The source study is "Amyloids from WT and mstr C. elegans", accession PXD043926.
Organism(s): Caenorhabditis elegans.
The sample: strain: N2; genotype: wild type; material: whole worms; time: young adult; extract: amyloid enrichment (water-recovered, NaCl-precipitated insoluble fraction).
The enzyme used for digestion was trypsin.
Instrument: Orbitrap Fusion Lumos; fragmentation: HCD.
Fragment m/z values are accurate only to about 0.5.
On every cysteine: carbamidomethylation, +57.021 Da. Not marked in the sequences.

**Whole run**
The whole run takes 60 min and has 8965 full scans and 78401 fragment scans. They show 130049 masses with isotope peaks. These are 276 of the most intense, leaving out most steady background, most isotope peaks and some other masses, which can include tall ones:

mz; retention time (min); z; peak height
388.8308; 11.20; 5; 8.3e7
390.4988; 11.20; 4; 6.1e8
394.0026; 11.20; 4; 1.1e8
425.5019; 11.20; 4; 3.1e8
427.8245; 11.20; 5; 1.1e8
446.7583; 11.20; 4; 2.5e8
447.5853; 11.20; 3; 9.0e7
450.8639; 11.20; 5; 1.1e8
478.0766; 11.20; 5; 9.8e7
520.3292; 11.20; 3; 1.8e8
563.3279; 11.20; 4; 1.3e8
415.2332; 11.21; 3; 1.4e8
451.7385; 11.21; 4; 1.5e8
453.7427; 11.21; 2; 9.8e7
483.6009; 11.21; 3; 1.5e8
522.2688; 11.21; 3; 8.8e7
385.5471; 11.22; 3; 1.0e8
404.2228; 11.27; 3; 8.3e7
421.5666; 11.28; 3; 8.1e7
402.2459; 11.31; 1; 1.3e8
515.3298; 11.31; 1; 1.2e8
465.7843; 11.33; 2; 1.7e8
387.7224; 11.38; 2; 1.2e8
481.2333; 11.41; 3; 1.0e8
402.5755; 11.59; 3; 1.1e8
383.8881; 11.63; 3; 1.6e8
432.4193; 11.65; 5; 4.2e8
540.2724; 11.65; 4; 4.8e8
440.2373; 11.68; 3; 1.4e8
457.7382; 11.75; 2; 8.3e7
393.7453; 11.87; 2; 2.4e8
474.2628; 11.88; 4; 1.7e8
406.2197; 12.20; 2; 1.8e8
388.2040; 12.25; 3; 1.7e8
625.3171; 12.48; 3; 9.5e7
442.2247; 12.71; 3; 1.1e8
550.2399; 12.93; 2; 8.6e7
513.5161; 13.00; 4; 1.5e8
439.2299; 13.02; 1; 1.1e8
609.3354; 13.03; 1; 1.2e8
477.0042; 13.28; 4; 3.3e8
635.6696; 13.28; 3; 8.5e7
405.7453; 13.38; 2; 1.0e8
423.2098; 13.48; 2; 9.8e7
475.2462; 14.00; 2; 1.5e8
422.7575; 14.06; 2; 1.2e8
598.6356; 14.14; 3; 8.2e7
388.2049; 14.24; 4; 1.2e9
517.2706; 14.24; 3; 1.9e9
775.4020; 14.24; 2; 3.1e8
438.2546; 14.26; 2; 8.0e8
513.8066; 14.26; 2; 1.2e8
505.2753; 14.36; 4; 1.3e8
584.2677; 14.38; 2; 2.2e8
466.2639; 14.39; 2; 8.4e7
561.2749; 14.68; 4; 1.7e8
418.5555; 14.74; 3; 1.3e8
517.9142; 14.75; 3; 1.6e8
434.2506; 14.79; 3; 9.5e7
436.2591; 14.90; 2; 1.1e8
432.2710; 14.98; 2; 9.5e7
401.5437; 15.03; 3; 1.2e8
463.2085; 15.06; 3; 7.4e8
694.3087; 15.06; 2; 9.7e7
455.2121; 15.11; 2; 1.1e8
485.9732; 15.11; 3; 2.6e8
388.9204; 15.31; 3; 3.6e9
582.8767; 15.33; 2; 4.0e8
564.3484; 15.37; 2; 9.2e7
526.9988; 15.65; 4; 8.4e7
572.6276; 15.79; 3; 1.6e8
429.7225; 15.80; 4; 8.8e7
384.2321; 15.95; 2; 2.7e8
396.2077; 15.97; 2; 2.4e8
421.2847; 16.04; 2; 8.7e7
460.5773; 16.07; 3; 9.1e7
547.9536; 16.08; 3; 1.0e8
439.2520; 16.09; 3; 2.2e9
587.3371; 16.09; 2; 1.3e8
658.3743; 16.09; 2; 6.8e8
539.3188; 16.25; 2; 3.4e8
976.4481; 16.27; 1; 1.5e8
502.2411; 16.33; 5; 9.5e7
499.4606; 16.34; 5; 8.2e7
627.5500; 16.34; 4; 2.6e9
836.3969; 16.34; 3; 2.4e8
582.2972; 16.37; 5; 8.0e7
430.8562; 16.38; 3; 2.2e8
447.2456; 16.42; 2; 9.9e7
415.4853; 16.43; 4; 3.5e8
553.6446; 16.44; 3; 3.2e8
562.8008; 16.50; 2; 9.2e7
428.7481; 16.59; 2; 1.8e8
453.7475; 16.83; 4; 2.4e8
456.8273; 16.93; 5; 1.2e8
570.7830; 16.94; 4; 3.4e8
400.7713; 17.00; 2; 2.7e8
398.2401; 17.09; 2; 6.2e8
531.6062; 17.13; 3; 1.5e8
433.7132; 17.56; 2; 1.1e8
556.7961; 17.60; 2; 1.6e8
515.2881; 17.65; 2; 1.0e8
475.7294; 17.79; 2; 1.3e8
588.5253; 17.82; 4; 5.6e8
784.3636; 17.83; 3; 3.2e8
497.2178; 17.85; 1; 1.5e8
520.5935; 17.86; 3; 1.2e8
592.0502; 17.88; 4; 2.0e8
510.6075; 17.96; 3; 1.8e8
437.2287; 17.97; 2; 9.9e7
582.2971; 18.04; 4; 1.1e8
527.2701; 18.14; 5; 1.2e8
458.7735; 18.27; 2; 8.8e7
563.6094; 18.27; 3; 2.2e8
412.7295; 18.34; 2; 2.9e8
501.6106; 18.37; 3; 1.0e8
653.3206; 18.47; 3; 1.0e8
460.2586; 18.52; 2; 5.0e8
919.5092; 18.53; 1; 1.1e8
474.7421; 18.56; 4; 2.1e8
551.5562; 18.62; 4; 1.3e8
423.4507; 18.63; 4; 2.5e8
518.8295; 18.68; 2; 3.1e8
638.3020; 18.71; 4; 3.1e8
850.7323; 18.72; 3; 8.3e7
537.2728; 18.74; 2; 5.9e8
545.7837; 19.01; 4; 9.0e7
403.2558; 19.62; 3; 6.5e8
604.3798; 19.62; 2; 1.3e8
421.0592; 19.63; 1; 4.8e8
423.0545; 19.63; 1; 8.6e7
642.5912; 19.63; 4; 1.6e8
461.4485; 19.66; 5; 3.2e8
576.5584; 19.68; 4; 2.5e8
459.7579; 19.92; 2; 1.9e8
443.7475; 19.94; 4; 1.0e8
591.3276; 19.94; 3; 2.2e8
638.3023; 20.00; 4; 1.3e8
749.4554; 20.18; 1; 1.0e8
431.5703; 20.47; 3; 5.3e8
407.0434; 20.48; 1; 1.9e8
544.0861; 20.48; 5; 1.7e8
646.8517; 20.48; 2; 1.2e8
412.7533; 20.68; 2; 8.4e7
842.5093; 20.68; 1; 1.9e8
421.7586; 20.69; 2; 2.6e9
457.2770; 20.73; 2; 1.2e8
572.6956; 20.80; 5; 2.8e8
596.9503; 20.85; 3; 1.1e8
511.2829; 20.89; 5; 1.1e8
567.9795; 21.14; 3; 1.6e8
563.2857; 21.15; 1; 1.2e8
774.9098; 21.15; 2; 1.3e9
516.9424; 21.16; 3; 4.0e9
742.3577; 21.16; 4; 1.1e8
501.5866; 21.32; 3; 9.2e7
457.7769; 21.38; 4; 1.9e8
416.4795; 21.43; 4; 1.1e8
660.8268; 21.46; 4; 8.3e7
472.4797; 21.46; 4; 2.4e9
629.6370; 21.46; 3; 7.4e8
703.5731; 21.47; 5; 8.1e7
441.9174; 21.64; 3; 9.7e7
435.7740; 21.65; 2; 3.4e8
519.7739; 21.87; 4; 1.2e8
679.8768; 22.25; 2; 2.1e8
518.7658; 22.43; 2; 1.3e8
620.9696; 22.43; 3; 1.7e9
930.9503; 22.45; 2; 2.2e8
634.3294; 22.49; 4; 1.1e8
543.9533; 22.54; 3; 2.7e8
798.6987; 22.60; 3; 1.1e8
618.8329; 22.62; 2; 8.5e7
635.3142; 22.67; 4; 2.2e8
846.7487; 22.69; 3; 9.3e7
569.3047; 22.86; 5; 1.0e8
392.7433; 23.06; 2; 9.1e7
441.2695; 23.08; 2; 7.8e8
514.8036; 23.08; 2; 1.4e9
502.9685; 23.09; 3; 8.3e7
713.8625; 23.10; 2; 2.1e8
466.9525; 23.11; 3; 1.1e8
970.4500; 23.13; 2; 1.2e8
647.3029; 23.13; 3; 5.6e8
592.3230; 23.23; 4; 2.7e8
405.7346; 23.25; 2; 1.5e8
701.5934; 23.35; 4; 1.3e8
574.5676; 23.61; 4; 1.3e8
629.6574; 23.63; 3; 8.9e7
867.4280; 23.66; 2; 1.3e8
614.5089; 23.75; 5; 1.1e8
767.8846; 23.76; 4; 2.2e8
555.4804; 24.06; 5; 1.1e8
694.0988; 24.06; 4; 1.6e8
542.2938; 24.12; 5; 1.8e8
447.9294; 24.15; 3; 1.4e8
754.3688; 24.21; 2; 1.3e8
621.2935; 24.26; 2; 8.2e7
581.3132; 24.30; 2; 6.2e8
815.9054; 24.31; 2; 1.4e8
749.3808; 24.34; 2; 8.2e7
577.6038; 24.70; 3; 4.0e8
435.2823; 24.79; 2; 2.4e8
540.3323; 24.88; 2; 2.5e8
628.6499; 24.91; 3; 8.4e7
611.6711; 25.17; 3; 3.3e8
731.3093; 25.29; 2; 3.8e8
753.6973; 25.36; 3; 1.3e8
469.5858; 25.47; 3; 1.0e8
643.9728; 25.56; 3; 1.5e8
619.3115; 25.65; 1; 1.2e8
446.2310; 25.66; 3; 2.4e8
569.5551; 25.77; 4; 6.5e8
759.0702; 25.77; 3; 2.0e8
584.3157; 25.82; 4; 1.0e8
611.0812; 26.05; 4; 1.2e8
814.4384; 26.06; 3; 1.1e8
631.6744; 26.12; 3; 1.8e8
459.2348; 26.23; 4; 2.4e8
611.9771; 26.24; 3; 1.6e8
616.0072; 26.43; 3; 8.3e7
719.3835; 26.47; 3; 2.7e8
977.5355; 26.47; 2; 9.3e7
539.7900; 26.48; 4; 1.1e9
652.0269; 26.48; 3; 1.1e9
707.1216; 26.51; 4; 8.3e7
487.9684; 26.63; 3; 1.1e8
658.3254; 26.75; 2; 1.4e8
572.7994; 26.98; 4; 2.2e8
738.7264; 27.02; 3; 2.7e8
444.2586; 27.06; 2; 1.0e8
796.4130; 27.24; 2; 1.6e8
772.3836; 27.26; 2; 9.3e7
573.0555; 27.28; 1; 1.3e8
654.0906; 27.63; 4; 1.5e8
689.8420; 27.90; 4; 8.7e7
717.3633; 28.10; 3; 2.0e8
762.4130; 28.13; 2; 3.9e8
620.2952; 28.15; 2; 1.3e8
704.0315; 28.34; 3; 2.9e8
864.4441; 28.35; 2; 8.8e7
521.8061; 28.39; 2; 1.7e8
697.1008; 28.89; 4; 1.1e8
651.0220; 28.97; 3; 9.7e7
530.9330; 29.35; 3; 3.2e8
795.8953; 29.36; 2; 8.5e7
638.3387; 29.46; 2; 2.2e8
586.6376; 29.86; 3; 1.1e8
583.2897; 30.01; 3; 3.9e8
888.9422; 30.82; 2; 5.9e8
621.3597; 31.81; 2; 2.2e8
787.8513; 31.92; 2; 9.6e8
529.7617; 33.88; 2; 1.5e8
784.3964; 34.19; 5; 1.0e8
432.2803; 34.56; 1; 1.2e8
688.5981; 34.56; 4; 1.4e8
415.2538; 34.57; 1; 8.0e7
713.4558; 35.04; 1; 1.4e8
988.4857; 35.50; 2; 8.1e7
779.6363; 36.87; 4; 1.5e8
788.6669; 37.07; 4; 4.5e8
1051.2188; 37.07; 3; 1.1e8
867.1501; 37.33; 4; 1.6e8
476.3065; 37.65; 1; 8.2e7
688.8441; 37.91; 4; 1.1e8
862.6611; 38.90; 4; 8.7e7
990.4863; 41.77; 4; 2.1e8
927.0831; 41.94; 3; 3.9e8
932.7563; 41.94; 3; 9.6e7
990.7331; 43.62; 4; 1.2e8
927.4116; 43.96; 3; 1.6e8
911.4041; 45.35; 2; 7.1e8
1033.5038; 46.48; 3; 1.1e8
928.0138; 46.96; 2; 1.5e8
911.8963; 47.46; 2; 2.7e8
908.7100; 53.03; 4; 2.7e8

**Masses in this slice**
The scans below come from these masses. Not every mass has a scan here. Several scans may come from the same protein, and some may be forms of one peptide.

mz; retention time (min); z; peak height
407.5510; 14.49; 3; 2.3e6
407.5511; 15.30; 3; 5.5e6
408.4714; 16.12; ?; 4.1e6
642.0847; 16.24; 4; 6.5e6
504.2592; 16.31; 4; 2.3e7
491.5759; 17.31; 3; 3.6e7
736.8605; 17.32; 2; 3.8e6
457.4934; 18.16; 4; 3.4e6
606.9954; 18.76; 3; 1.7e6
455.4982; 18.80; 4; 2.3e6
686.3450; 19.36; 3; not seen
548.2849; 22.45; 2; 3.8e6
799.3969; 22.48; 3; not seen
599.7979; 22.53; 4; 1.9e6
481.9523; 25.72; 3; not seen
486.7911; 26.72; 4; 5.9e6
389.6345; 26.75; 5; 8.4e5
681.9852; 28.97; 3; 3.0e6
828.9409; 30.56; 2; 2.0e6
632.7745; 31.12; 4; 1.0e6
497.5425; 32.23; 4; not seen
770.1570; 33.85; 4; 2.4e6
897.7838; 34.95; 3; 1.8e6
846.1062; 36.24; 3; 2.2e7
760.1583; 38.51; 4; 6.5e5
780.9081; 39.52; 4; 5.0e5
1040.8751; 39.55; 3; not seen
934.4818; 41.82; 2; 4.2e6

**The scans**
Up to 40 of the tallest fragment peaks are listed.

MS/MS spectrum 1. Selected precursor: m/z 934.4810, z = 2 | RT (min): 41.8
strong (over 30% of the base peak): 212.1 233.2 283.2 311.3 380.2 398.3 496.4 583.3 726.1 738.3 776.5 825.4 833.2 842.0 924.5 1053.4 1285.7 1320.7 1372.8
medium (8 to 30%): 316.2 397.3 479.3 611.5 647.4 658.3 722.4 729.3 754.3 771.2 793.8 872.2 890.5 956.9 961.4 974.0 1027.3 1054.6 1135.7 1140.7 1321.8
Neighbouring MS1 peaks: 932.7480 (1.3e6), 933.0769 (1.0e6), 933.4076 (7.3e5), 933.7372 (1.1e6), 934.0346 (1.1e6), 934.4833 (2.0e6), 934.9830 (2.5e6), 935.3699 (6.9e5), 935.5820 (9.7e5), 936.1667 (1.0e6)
Call: NAPNVSPNLAKDVWETL (0.99)
Source protein: Prolyl 4-hydroxylase subunit alpha-1 (dpy-18, Q10576)
Explained peaks: y2+ = 233.2, y5+ = 647.4, y7+ = 890.5, y8+ = 961.4, y11+ = 1285.7, y12+ = 1372.8, y14++ = 793.8, y15++ = 842.0, b3+ = 283.2, b4+ = 397.3, b5+ = 496.4, b6+ = 583.3, b12++ = 611.5, b13+ = 1320.7, b4-NH3+ = 380.2, b5-NH3+ = 479.3, b8-H2O+ = 776.5, b13+ 13C = 1321.8

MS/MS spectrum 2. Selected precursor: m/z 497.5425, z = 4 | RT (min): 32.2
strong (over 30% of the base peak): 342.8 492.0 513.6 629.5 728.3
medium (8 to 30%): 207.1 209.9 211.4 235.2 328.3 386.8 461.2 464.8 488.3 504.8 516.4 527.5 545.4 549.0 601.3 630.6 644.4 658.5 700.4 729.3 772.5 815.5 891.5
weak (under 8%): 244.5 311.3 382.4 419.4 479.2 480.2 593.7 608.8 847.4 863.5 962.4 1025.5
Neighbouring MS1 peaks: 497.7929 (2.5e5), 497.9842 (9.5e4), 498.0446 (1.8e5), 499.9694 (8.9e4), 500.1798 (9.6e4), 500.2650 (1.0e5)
Call: DRPFLVYAPIK(+43.01)VEIKR (0.75)
Source protein: Prolyl 4-hydroxylase subunit alpha-1 (dpy-18, Q10576), if the peptide is right
Explained peaks: y4+ = 545.4, y5+ = 644.4, y6+ = 815.5, y7++ = 464.8, y8++ = 513.6, y8+++ = 342.8, y9++ = 549.0, b4+ = 516.4, b5+ = 629.5, b6+ = 728.3, b7+ = 891.5, b8+ = 962.4, y4-H2O+ = 527.5, a4+ = 488.3, a6+ = 700.4, a7+ = 863.5, b6+ 13C = 729.3

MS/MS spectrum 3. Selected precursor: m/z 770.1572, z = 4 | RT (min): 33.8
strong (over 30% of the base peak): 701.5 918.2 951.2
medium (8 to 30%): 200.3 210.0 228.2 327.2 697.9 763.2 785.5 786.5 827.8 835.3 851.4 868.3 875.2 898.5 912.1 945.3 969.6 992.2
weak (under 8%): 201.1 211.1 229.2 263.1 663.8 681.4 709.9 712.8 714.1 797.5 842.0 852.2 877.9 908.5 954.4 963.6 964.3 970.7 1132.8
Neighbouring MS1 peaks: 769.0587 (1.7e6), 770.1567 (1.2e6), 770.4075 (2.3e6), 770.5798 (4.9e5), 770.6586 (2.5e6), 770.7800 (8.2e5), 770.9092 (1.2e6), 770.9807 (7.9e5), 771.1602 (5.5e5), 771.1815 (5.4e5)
Call: NIVEAAAVRDIGDASAYTQYALPKLYHK (0.99)
Source protein: Small ribosomal subunit protein eS26 (rps-26, O45499)
Explained peaks: y6+ = 785.5, y7+ = 898.5, y8+ = 969.6, y9+ = 1132.8, y11++ = 681.4, y12++ = 763.2, y14++ = 842.0, y17++ = 963.6, y22+++ = 827.8, y23+++ = 851.4, y24+++ = 875.2, y25+++ = 918.2, y26+++ = 951.2, b2+ = 228.2, b3+ = 327.2, y17-H2O++ = 954.4, y25-H2O+++ or y25-NH3+++ = 912.1, y8+ 13C = 970.7

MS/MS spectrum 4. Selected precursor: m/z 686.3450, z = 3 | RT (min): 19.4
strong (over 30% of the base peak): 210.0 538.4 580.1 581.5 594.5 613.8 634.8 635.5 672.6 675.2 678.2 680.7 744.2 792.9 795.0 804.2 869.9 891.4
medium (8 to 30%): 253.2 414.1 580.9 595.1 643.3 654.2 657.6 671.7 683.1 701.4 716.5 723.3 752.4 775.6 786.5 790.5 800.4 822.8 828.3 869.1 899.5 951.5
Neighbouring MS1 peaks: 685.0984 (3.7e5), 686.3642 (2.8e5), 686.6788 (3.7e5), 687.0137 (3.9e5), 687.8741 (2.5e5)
Call: unknown

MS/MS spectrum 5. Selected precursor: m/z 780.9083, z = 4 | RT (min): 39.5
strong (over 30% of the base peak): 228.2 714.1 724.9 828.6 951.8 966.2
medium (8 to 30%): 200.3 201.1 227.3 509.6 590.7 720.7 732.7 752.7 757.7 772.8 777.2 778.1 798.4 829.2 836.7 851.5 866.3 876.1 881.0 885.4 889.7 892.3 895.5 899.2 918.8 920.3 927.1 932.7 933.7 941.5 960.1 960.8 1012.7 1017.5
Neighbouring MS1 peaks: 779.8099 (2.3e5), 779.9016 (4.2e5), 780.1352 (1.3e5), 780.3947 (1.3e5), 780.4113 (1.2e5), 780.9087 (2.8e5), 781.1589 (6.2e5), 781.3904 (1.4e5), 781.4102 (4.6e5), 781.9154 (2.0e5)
Call: NIVEAAAVRDIGDASAYTQYALPK(+43.01)LYHK (0.30)
Source protein: Small ribosomal subunit protein eS26 (rps-26, O45499), if the peptide is right
Explained peaks: y6+ = 828.6, y7+ = 941.5, y8+ = 1012.7, y15++ = 899.2, b2+ = 228.2, b25+++ = 892.3, a2+ = 200.3

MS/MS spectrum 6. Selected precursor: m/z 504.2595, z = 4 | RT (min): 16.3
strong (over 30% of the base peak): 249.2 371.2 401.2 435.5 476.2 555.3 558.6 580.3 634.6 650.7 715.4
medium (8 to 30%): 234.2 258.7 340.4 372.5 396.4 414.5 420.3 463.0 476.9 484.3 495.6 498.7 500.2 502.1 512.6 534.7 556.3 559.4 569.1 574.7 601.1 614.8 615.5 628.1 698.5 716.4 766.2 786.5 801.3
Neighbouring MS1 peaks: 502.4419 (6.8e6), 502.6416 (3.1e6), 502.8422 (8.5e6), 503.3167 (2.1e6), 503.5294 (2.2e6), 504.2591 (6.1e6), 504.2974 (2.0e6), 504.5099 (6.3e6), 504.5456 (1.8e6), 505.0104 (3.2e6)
Call: LYHKLHYCIACAIHSK (0.99)
Source protein: Small ribosomal subunit protein eS26 (rps-26, O45499)
Explained peaks: y2+ = 234.2, y3+ = 371.2, y4+ = 484.3, y5+ = 555.3, y6+ = 715.4, y7+ = 786.5, y14+++ = 580.3, y15+++ = 634.6, b8++ = 558.6, b9++ = 614.8, b10++ = 650.7, b12++ = 766.2, a2+ = 249.2, y5+ 13C = 556.3, y6+ 13C = 716.4

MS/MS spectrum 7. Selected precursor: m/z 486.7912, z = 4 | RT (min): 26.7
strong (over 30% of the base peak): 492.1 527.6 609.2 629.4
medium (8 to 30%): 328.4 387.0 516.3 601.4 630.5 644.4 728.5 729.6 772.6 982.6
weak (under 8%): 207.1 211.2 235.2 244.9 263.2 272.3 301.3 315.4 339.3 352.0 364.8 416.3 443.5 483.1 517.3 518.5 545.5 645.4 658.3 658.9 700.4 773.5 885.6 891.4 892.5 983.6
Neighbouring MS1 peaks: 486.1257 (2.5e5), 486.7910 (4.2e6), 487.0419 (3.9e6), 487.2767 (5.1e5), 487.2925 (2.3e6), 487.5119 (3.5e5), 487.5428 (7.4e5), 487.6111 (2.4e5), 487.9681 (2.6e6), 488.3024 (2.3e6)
Call: DRPFLVYAPIKVEIKR (0.99)
Source protein: Prolyl 4-hydroxylase subunit alpha-1 (dpy-18, Q10576)
Explained peaks: y3+ = 416.3, y4+ = 545.5, y5+ = 644.4, y6+ = 772.6, y6++ = 387.0, y7++ = 443.5, y8+ = 982.6, y8++ = 492.1, y8+++ = 328.4, y9++ = 527.6, y10++ = 609.2, b2+ = 272.3, b4+ = 516.3, b5+ = 629.4, b5++ = 315.4, b6+ = 728.5, b6++ = 364.8, b7+ = 891.4, a5+ = 601.4, b4+ 13C = 517.3, b5+ 13C = 630.5, y5+ 13C = 645.4, b6+ 13C = 729.6, y6+ 13C = 773.5, b7+ 13C = 892.5, y8+ 13C = 983.6

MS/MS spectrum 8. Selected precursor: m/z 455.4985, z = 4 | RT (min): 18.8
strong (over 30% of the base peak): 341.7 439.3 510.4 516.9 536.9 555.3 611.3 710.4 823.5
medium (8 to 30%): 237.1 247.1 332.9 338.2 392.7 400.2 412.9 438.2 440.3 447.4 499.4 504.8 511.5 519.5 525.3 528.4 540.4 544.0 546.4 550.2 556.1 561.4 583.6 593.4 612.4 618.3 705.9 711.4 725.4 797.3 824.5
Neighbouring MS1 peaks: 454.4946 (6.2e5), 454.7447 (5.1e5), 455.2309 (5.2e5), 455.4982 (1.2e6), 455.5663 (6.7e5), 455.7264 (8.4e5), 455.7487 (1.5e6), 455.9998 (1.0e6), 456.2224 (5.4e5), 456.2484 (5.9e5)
Call: ATVHDSVTGKLVTATYR (0.99)
Source protein: Prolyl 4-hydroxylase subunit alpha-1 (dpy-18, Q10576)
Explained peaks: y2+ = 338.2, y3+ = 439.3, y4+ = 510.4, y7+ = 823.5, y9++ = 504.8, y13++ = 705.9, y14+++ = 516.9, b11-H2O++ or y10-H2O++ = 546.4, y10++ or b11++ = 555.3, y5-H2O+ or b6-H2O+ = 593.4, y5+ or b6+ = 611.3, y6+ or b7+ = 710.4, y3+ 13C = 440.3, y4+ 13C = 511.5, y7+ 13C = 824.5

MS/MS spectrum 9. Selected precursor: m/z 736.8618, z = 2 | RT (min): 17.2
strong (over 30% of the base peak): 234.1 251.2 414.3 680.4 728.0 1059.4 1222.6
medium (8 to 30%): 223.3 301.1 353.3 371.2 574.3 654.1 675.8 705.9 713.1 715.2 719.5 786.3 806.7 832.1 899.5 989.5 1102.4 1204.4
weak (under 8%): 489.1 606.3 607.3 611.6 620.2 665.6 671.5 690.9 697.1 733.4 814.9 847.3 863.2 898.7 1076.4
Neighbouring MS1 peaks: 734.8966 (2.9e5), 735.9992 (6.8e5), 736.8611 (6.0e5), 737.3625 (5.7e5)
Relative to scan 6, the neutral mass is about 541.30 Da lighter. The peaks in common include scan 6's y2+, y3+, y6+ and y7+.
Call: LHYCIACAIHSK (0.99)
Source protein: Small ribosomal subunit protein eS26 (rps-26, O45499)
Explained peaks: y2+ = 234.1, y3+ = 371.2, y6+ = 715.2, y7+ = 786.3, y8+ = 899.5, y9+ = 1059.4, y10+ = 1222.6, y11++ = 680.4, b2+ = 251.2, b3+ = 414.3, b4+ = 574.3, b8+ = 989.5, b9+ = 1102.4, b10++ = 620.2, y11-H2O++ = 671.5, a2+ = 223.3, p-H2O++ = 728.0

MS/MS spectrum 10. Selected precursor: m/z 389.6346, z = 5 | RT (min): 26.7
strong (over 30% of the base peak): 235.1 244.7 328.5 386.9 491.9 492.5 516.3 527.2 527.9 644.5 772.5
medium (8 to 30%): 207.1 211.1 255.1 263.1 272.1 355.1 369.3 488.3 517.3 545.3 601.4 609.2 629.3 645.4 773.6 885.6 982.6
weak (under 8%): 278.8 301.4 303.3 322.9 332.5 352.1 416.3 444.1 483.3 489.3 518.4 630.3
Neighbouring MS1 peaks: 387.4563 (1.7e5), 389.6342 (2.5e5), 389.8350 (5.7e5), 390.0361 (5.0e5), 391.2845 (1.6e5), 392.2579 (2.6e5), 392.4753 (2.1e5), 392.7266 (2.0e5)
The same neutral mass as scan 7, in a different charge state and at about the same time. The peaks in common include scan 7's y5+, y6+, y6++, y8+, y8++, y8+++, y9++ and y10++.
Call: DRPFLVYAPIKVEIKR (0.99)
Source protein: Prolyl 4-hydroxylase subunit alpha-1 (dpy-18, Q10576)
Explained peaks: y2+ = 303.3, y3+ = 416.3, y4+ = 545.3, y5+ = 644.5, y6+ = 772.5, y6++ = 386.9, y7+ = 885.6, y8+ = 982.6, y8++ = 491.9, y8+++ = 328.5, y9++ = 527.2, y10++ = 609.2, b2+ = 272.1, b3+ = 369.3, b4+ = 516.3, b5+ = 629.3, b2-NH3+ = 255.1, a4+ = 488.3, a5+ = 601.4, b4+ 13C = 517.3, b5+ 13C = 630.3, y5+ 13C = 645.4, y6+ 13C = 773.6

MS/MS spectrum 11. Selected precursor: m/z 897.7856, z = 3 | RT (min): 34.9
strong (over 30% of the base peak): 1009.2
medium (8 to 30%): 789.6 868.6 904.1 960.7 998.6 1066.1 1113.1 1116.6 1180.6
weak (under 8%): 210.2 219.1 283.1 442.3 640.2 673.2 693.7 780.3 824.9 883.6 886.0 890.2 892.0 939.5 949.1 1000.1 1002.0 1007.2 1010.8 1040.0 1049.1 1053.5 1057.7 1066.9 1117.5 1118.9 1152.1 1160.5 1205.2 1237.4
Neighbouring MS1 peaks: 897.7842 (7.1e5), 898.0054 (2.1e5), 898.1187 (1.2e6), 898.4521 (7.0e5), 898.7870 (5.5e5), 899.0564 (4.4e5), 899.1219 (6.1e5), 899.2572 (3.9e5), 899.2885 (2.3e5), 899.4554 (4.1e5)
Call: SMLGATNPLASAPGTIRGDFCIQTGR (0.90)
Source protein: Nucleoside diphosphate kinase (ndk-1, Q93576)
Explained peaks: y9+ = 1053.5, y14++ = 789.6, y15++ = 824.9, y16++ = 868.6, y17++ = 904.1, y18++ = 960.7, y19++ = 1009.2, y19+++ = 673.2, y20++ = 1066.1, y22++ = 1152.1, y24++ = 1237.4, b2+ = 219.1, y19-H2O++ = 1000.1, b5-H2O+ = 442.3, b10-NH3+ = 939.5, y23++ or b23++ = 1180.6, p-H2O+++ = 892.0

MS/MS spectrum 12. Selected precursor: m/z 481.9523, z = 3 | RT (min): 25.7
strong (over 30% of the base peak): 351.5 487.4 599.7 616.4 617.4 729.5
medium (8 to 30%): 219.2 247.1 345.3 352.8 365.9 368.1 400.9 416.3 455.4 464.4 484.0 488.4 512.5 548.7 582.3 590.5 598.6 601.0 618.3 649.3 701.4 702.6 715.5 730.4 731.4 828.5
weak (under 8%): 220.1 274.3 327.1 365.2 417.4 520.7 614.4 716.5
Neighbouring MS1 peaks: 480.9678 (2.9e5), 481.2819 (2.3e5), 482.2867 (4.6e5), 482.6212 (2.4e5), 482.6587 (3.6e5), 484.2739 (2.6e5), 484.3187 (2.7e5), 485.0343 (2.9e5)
Call: FVVRNIVEAAAVR (0.99)
Source protein: Small ribosomal subunit protein eS26 (rps-26, O45499)
Explained peaks: y2+ = 274.3, y3+ = 345.3, y4+ = 416.3, y5+ = 487.4, y7+ = 715.5, y11++ = 599.7, y12++ = 649.3, b2+ = 247.1, b6+ = 729.5, b6++ = 365.2, y11-H2O++ = 590.5, a2+ = 219.2, y6+ or b5+ = 616.4, y8+ or b7+ = 828.5, y4+ 13C = 417.4, y5+ 13C = 488.4, b6+ 13C = 730.4

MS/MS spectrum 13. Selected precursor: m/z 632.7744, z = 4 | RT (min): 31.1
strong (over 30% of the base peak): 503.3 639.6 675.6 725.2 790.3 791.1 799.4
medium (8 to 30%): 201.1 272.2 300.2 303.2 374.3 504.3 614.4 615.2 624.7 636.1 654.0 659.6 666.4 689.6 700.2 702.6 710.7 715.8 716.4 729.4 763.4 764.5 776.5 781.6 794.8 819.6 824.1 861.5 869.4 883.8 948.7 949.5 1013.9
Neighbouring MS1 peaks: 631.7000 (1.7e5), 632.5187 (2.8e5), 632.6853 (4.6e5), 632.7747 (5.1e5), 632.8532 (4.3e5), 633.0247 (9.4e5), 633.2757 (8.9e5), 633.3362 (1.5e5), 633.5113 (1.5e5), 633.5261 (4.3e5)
Call: AAYNEHDFYHTVMWMEEAQR (0.99)
Source protein: Prolyl 4-hydroxylase subunit alpha-1 (dpy-18, Q10576)
Explained peaks: y2+ = 303.2, y3+ = 374.3, y4+ = 503.3, y6+ = 763.4, y7+ = 949.5, y12++ = 791.1, b10++ = 624.7, b11++ = 675.6, b12++ = 725.2, b13++ = 790.3, b14++ = 883.8, y5-H2O+ = 614.4, b11-H2O++ = 666.4, b13-H2O++ = 781.6, y4+ 13C = 504.3, y6+ 13C = 764.5

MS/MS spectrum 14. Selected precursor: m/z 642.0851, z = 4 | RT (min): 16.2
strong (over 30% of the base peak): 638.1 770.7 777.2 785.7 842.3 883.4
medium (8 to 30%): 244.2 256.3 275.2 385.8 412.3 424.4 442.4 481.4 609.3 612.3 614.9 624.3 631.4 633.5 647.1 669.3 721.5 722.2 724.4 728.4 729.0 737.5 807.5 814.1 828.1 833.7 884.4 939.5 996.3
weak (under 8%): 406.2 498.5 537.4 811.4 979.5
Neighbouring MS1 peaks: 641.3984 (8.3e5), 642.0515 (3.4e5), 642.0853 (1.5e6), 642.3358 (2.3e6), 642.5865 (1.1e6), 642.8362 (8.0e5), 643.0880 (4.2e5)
Call: RVPAGQDSQGKPAYNIITEQHKQ (0.99)
Source protein: MICOS complex subunit Mic10 (F54A3.5, Q9N4K0)
Explained peaks: y2+ = 275.2, y3+ = 412.3, y5+ = 669.3, y6++ = 385.8, y7+ = 883.4, y7++ = 442.4, y12++ = 721.5, y14++ = 814.1, y16+++ = 614.9, b2+ = 256.3, b4+ = 424.4, b5+ = 481.4, b6+ = 609.3, b7+ = 724.4, b8+ = 811.4, b9+ = 939.5, b13++ = 647.1, b14++ = 728.4, b16++ = 842.3, b22+++ = 807.5, y6+ or y21+++ = 770.7, y13++ or b15++ = 785.7, y7+ 13C = 884.4

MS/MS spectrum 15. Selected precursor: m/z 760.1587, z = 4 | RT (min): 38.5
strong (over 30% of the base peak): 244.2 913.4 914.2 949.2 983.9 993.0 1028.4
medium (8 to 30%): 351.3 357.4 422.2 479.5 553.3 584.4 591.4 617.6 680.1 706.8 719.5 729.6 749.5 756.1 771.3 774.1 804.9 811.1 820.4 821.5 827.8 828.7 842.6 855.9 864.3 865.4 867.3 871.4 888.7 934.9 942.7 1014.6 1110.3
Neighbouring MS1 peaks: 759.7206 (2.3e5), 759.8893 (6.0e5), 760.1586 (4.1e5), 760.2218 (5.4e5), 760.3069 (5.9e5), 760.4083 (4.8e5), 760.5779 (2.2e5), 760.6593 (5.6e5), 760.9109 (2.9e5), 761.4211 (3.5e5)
Call: FVVRNIVEAAAVRDIGDASAYTQYALPK (0.99)
Source protein: Small ribosomal subunit protein eS26 (rps-26, O45499)
Explained peaks: y2+ = 244.2, y3+ = 357.4, y5+ = 591.4, y6+ = 719.5, y7+ = 820.4, y14++ = 749.5, y17++ = 934.9, b6+ = 729.6, b8++ = 479.5, b14++ = 771.3, b15++ = 827.8, b16++ = 855.9, b17++ = 913.4, b18++ = 949.2, b19++ = 993.0, b22+++ = 774.1, b19-H2O++ or y8+ = 983.9, b20++ or b9+ = 1028.4, y7+ 13C = 821.5

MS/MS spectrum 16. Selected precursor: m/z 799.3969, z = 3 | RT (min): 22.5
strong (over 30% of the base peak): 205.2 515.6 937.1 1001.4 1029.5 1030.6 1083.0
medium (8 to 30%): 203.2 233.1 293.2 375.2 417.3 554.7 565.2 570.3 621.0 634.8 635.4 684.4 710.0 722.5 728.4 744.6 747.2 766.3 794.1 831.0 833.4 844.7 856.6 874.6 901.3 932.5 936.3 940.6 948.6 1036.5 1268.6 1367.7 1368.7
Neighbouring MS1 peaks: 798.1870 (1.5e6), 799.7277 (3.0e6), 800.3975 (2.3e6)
Call: TMYEALCRNEVPVSQKDISR (0.99)
Source protein: Prolyl 4-hydroxylase subunit alpha-1 (dpy-18, Q10576)
Explained peaks: y3+ = 375.2, y7+ = 833.4, y7++ = 417.3, y8+ = 932.5, y9+ = 1029.5, y9++ = 515.6, y10++ = 565.2, y14++ = 844.7, y15++ = 901.3, y17++ = 1001.4, y18++ = 1083.0, b2+ = 233.1, b9++ = 570.3, b10+ = 1268.6, b10++ = 634.8, b11+ = 1367.7, b11++ = 684.4, y6-H2O+ = 728.4, a2+ = 205.2, y9+ 13C = 1030.6

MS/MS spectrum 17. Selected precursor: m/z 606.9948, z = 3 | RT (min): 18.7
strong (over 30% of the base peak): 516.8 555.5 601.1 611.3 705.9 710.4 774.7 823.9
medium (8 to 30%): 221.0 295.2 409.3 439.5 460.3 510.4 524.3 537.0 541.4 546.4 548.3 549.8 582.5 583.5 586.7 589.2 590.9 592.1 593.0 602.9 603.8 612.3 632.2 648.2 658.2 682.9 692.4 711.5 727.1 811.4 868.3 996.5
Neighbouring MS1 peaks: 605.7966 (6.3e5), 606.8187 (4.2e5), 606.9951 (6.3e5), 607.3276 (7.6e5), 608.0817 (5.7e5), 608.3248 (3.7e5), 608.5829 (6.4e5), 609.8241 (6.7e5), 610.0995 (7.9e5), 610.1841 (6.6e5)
Same neutral mass as scan 8, in a different charge state and at about the same time. Shared peaks include that scan's y4+, y13++ and y14+++.
Call: ATVHDSVTGKLVTATYR (0.99)
Source protein: Prolyl 4-hydroxylase subunit alpha-1 (dpy-18, Q10576)
Explained peaks: y4+ = 510.4, y13++ = 705.9, y14++ = 774.7, y14+++ = 516.8, y15++ = 823.9, y15+++ = 549.8, b4+ = 409.3, b5+ = 524.3, b8+ = 811.4, b10+ = 996.5, b11-H2O++ or y10-H2O++ = 546.4, y10++ or b11++ = 555.5, y5+ or b6+ = 611.3, b7-H2O+ or y6-H2O+ = 692.4, y6+ or b7+ = 710.4, p-H2O+++ = 601.1

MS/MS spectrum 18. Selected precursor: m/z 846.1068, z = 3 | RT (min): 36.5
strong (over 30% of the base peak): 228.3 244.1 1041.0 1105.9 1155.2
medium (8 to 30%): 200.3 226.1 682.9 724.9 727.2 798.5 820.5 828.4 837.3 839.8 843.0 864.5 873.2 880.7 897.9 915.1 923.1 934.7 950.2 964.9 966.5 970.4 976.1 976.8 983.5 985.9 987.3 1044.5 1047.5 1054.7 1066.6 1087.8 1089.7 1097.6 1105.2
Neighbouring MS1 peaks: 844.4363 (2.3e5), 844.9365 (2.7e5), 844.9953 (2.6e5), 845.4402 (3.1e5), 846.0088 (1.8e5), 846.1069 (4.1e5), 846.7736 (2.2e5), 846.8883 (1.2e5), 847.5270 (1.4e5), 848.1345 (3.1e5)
Relative to scan 15, this peptide measures about 501.31 Da lighter. Shared peaks include that scan's y2+, y7+ and y17++. Shifted by that mass: that scan's b6+ to 228.3 (b2+ here).
Call: NIVEAAAVRDIGDASAYTQYALPK (0.90)
Source protein: Small ribosomal subunit protein eS26 (rps-26, O45499)
Explained peaks: y2+ = 244.1, y7+ = 820.5, y8+ = 983.5, y9+ = 1054.7, y17++ = 934.7, y18++ = 970.4, y20++ = 1041.0, y21++ = 1105.9, y22++ = 1155.2, b2+ = 228.3, y2-H2O+ = 226.1, y8-NH3+ = 966.5

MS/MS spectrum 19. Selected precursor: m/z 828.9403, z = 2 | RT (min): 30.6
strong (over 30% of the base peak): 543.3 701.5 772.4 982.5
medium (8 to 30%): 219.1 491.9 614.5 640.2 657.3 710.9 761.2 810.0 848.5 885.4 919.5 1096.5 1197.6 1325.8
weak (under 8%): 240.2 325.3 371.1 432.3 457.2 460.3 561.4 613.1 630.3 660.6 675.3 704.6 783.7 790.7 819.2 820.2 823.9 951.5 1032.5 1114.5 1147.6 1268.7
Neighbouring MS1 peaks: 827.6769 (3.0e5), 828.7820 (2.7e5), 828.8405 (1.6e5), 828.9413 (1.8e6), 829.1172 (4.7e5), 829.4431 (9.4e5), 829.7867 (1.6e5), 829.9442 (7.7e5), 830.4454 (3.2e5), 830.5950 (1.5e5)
Call: SMLGATNPLASAPGTIR (0.99)
Source protein: Nucleoside diphosphate kinase (ndk-1, Q93576)
Explained peaks: y5+ = 543.3, y6+ = 614.5, y7+ = 701.5, y8+ = 772.4, y10+ = 982.5, y10++ = 491.9, y12+ = 1197.6, y14+ = 1325.8, b2+ = 219.1, b5+ = 460.3, b6+ = 561.4, b7+ = 675.3, b12+ = 1114.5, y15-H2O++ = 710.9, b7-H2O+ = 657.3, a5+ = 432.3, y9+ or b9+ = 885.4, y11+ or b12-H2O+ = 1096.5, p-H2O++ = 820.2

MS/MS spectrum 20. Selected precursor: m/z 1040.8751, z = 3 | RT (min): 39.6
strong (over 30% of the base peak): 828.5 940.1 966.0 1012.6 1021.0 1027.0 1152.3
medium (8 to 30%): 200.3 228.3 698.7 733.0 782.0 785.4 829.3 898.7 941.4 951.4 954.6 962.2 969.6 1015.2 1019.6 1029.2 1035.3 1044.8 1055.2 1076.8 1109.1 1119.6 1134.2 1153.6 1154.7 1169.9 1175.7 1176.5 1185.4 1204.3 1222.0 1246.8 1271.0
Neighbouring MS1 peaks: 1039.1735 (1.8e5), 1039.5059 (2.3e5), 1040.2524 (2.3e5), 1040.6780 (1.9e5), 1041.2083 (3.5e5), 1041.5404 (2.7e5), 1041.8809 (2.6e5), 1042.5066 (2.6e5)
Call: NIVEAAAVRDIGDASAYTQYALPK(+43.01)LYHK (0.30)
Source protein: Small ribosomal subunit protein eS26 (rps-26, O45499), if the peptide is right
Explained peaks: y6+ = 828.5, y8+ = 1012.6, y9+ = 1175.7, y20+++ = 785.4, b2+ = 228.3, b14++ = 698.7, b20++ = 1055.2, b15-H2O++ or y19+++ = 733.0, y6+ 13C = 829.3

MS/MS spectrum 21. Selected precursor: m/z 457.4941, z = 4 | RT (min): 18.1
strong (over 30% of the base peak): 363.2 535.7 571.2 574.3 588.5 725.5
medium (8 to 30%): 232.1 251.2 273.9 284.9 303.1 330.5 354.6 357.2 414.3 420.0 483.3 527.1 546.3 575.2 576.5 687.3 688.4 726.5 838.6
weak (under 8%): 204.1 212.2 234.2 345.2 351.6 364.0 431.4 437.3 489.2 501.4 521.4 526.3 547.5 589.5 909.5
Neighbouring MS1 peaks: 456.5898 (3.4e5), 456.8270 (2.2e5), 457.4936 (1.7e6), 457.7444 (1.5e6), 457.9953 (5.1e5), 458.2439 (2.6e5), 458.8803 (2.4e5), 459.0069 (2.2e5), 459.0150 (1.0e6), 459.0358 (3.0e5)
Against scan 9, this peptide measures about 354.24 Da heavier. The peaks in common include scan 9's b2+, b3+ and b4+. Moved by the same mass: scan 9's y2+ to 588.5 (y5+ here), y3+ to 725.5 (y6+ here).
Call: LHYCIACAIHSKVVR (0.99)
Source protein: Small ribosomal subunit protein eS26 (rps-26, O45499)
Explained peaks: y4+ = 501.4, y5+ = 588.5, y6+ = 725.5, y6++ = 363.2, y7+ = 838.6, y7++ = 420.0, y8+ = 909.5, y9++ = 535.7, y9+++ = 357.2, y10++ = 571.2, b2+ = 251.2, b3+ = 414.3, b4+ = 574.3, b5+ = 687.3, b2-NH3+ = 234.2, a4+ = 546.3, b4+ 13C = 575.2, y5+ 13C = 589.5, b5+ 13C = 688.4, y6+ 13C = 726.5

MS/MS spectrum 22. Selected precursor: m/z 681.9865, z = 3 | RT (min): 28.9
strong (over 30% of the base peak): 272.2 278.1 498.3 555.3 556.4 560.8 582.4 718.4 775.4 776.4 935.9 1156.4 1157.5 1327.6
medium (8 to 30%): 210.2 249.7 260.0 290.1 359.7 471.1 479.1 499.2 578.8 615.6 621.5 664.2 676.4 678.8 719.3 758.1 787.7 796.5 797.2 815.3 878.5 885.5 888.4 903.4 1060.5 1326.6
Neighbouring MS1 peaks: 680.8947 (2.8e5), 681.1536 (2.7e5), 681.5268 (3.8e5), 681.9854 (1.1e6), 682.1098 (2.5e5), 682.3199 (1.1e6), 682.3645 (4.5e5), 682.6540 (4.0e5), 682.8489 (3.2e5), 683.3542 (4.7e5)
Call: SSDYERFVGDLGYGPEPR (0.99)
Source protein: Prolyl 4-hydroxylase subunit alpha-1 (dpy-18, Q10576)
Explained peaks: y2+ = 272.2, y4+ = 498.3, y4++ = 249.7, y5+ = 555.3, y5++ = 278.1, y6+ = 718.4, y6++ = 359.7, y7+ = 775.4, y8+ = 888.4, y10+ = 1060.5, y14++ = 796.5, b3+ = 290.1, b5+ = 582.4, b7+ = 885.5, b10++ = 578.8, b12+ = 1326.6, b12++ = 664.2, y14-H2O++ = 787.7, y16++ or b17++ = 935.9, p-H2O+++ = 676.4, y4+ 13C = 499.2, y5+ 13C = 556.4, y6+ 13C = 719.3, y7+ 13C = 776.4

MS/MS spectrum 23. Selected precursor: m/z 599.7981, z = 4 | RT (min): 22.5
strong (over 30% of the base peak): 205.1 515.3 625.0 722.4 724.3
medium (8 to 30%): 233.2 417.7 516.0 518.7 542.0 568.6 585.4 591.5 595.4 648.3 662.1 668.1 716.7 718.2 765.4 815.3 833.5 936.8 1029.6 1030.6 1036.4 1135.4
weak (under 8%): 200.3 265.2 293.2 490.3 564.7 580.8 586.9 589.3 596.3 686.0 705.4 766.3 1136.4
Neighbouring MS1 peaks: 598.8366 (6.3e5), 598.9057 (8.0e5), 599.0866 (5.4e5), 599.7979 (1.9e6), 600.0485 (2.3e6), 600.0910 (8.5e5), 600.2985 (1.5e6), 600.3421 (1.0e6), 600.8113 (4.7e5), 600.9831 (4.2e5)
Same neutral mass as scan 16, in a different charge state and at about the same time. Recurring here: that scan's b2+, y7+, y9+ and y9++.
Call: TMYEALCRNEVPVSQKDISR (0.99)
Source protein: Prolyl 4-hydroxylase subunit alpha-1 (dpy-18, Q10576)
Explained peaks: y4+ = 490.3, y7+ = 833.5, y9+ = 1029.6, y9++ = 515.3, y10++ = 564.7, y16++ = 936.8, y16+++ = 625.0, y17+++ = 668.1, y18+++ = 722.4, b2+ = 233.2, a2+ = 205.1, b12-H2O++ or b12-NH3++ = 724.3, y9+ 13C = 1030.6

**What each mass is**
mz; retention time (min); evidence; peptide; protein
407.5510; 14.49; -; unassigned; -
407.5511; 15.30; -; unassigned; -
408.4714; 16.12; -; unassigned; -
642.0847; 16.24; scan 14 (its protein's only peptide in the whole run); RVPAGQDSQGKPAYNIITEQHKQ; F54A3.5 (rests on one peptide)
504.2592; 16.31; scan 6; LYHKLHYCIACAIHSK; rps-26
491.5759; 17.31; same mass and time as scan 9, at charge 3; LHYCIACAIHSK; rps-26
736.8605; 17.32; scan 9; LHYCIACAIHSK; rps-26
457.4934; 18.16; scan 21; LHYCIACAIHSKVVR; rps-26
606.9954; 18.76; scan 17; ATVHDSVTGKLVTATYR; dpy-18
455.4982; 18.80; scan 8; ATVHDSVTGKLVTATYR; dpy-18
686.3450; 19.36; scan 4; unassigned; -
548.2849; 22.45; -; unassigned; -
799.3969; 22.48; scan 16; TMYEALCRNEVPVSQKDISR; dpy-18
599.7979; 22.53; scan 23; TMYEALCRNEVPVSQKDISR; dpy-18
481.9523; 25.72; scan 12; FVVRNIVEAAAVR; rps-26
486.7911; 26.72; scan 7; DRPFLVYAPIKVEIKR; dpy-18
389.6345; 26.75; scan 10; DRPFLVYAPIKVEIKR; dpy-18
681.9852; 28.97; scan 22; SSDYERFVGDLGYGPEPR; dpy-18
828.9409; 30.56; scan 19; SMLGATNPLASAPGTIR; ndk-1
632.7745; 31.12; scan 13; AAYNEHDFYHTVMWMEEAQR; dpy-18
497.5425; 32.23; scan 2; DRPFLVYAPIK(+43.01)VEIKR (uncertain); dpy-18, if the peptide is right
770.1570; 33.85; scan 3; NIVEAAAVRDIGDASAYTQYALPKLYHK; rps-26
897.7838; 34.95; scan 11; SMLGATNPLASAPGTIRGDFCIQTGR; ndk-1
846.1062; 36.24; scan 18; NIVEAAAVRDIGDASAYTQYALPK; rps-26
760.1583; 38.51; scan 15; FVVRNIVEAAAVRDIGDASAYTQYALPK; rps-26
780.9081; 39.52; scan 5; NIVEAAAVRDIGDASAYTQYALPK(+43.01)LYHK (only a guess); rps-26, if the peptide is right
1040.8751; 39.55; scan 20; NIVEAAAVRDIGDASAYTQYALPK(+43.01)LYHK (only a guess); rps-26, if the peptide is right
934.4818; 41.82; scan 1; NAPNVSPNLAKDVWETL; dpy-18

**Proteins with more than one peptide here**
- Scans 1, 7, 8, 10, 13, 16, 17, 22 and 23: 6 peptides of Prolyl 4-hydroxylase subunit alpha-1 (dpy-18, Q10576). These scans cover residues 172-191, 283-302, 310-325, 356-372 and 525-559 of its 559 residues. Scan 2 may belong here too.
- Scans 3, 6, 9, 12, 15, 18 and 21: 7 peptides of Small ribosomal subunit protein eS26 (rps-26, O45499). These scans cover residues 39-85 of its 117 residues. Scans 5 and 20 may belong here too.
- Scans 11 and 19: 2 peptides of Nucleoside diphosphate kinase (ndk-1, Q93576). These scans cover residues 89-114 of its 153 residues.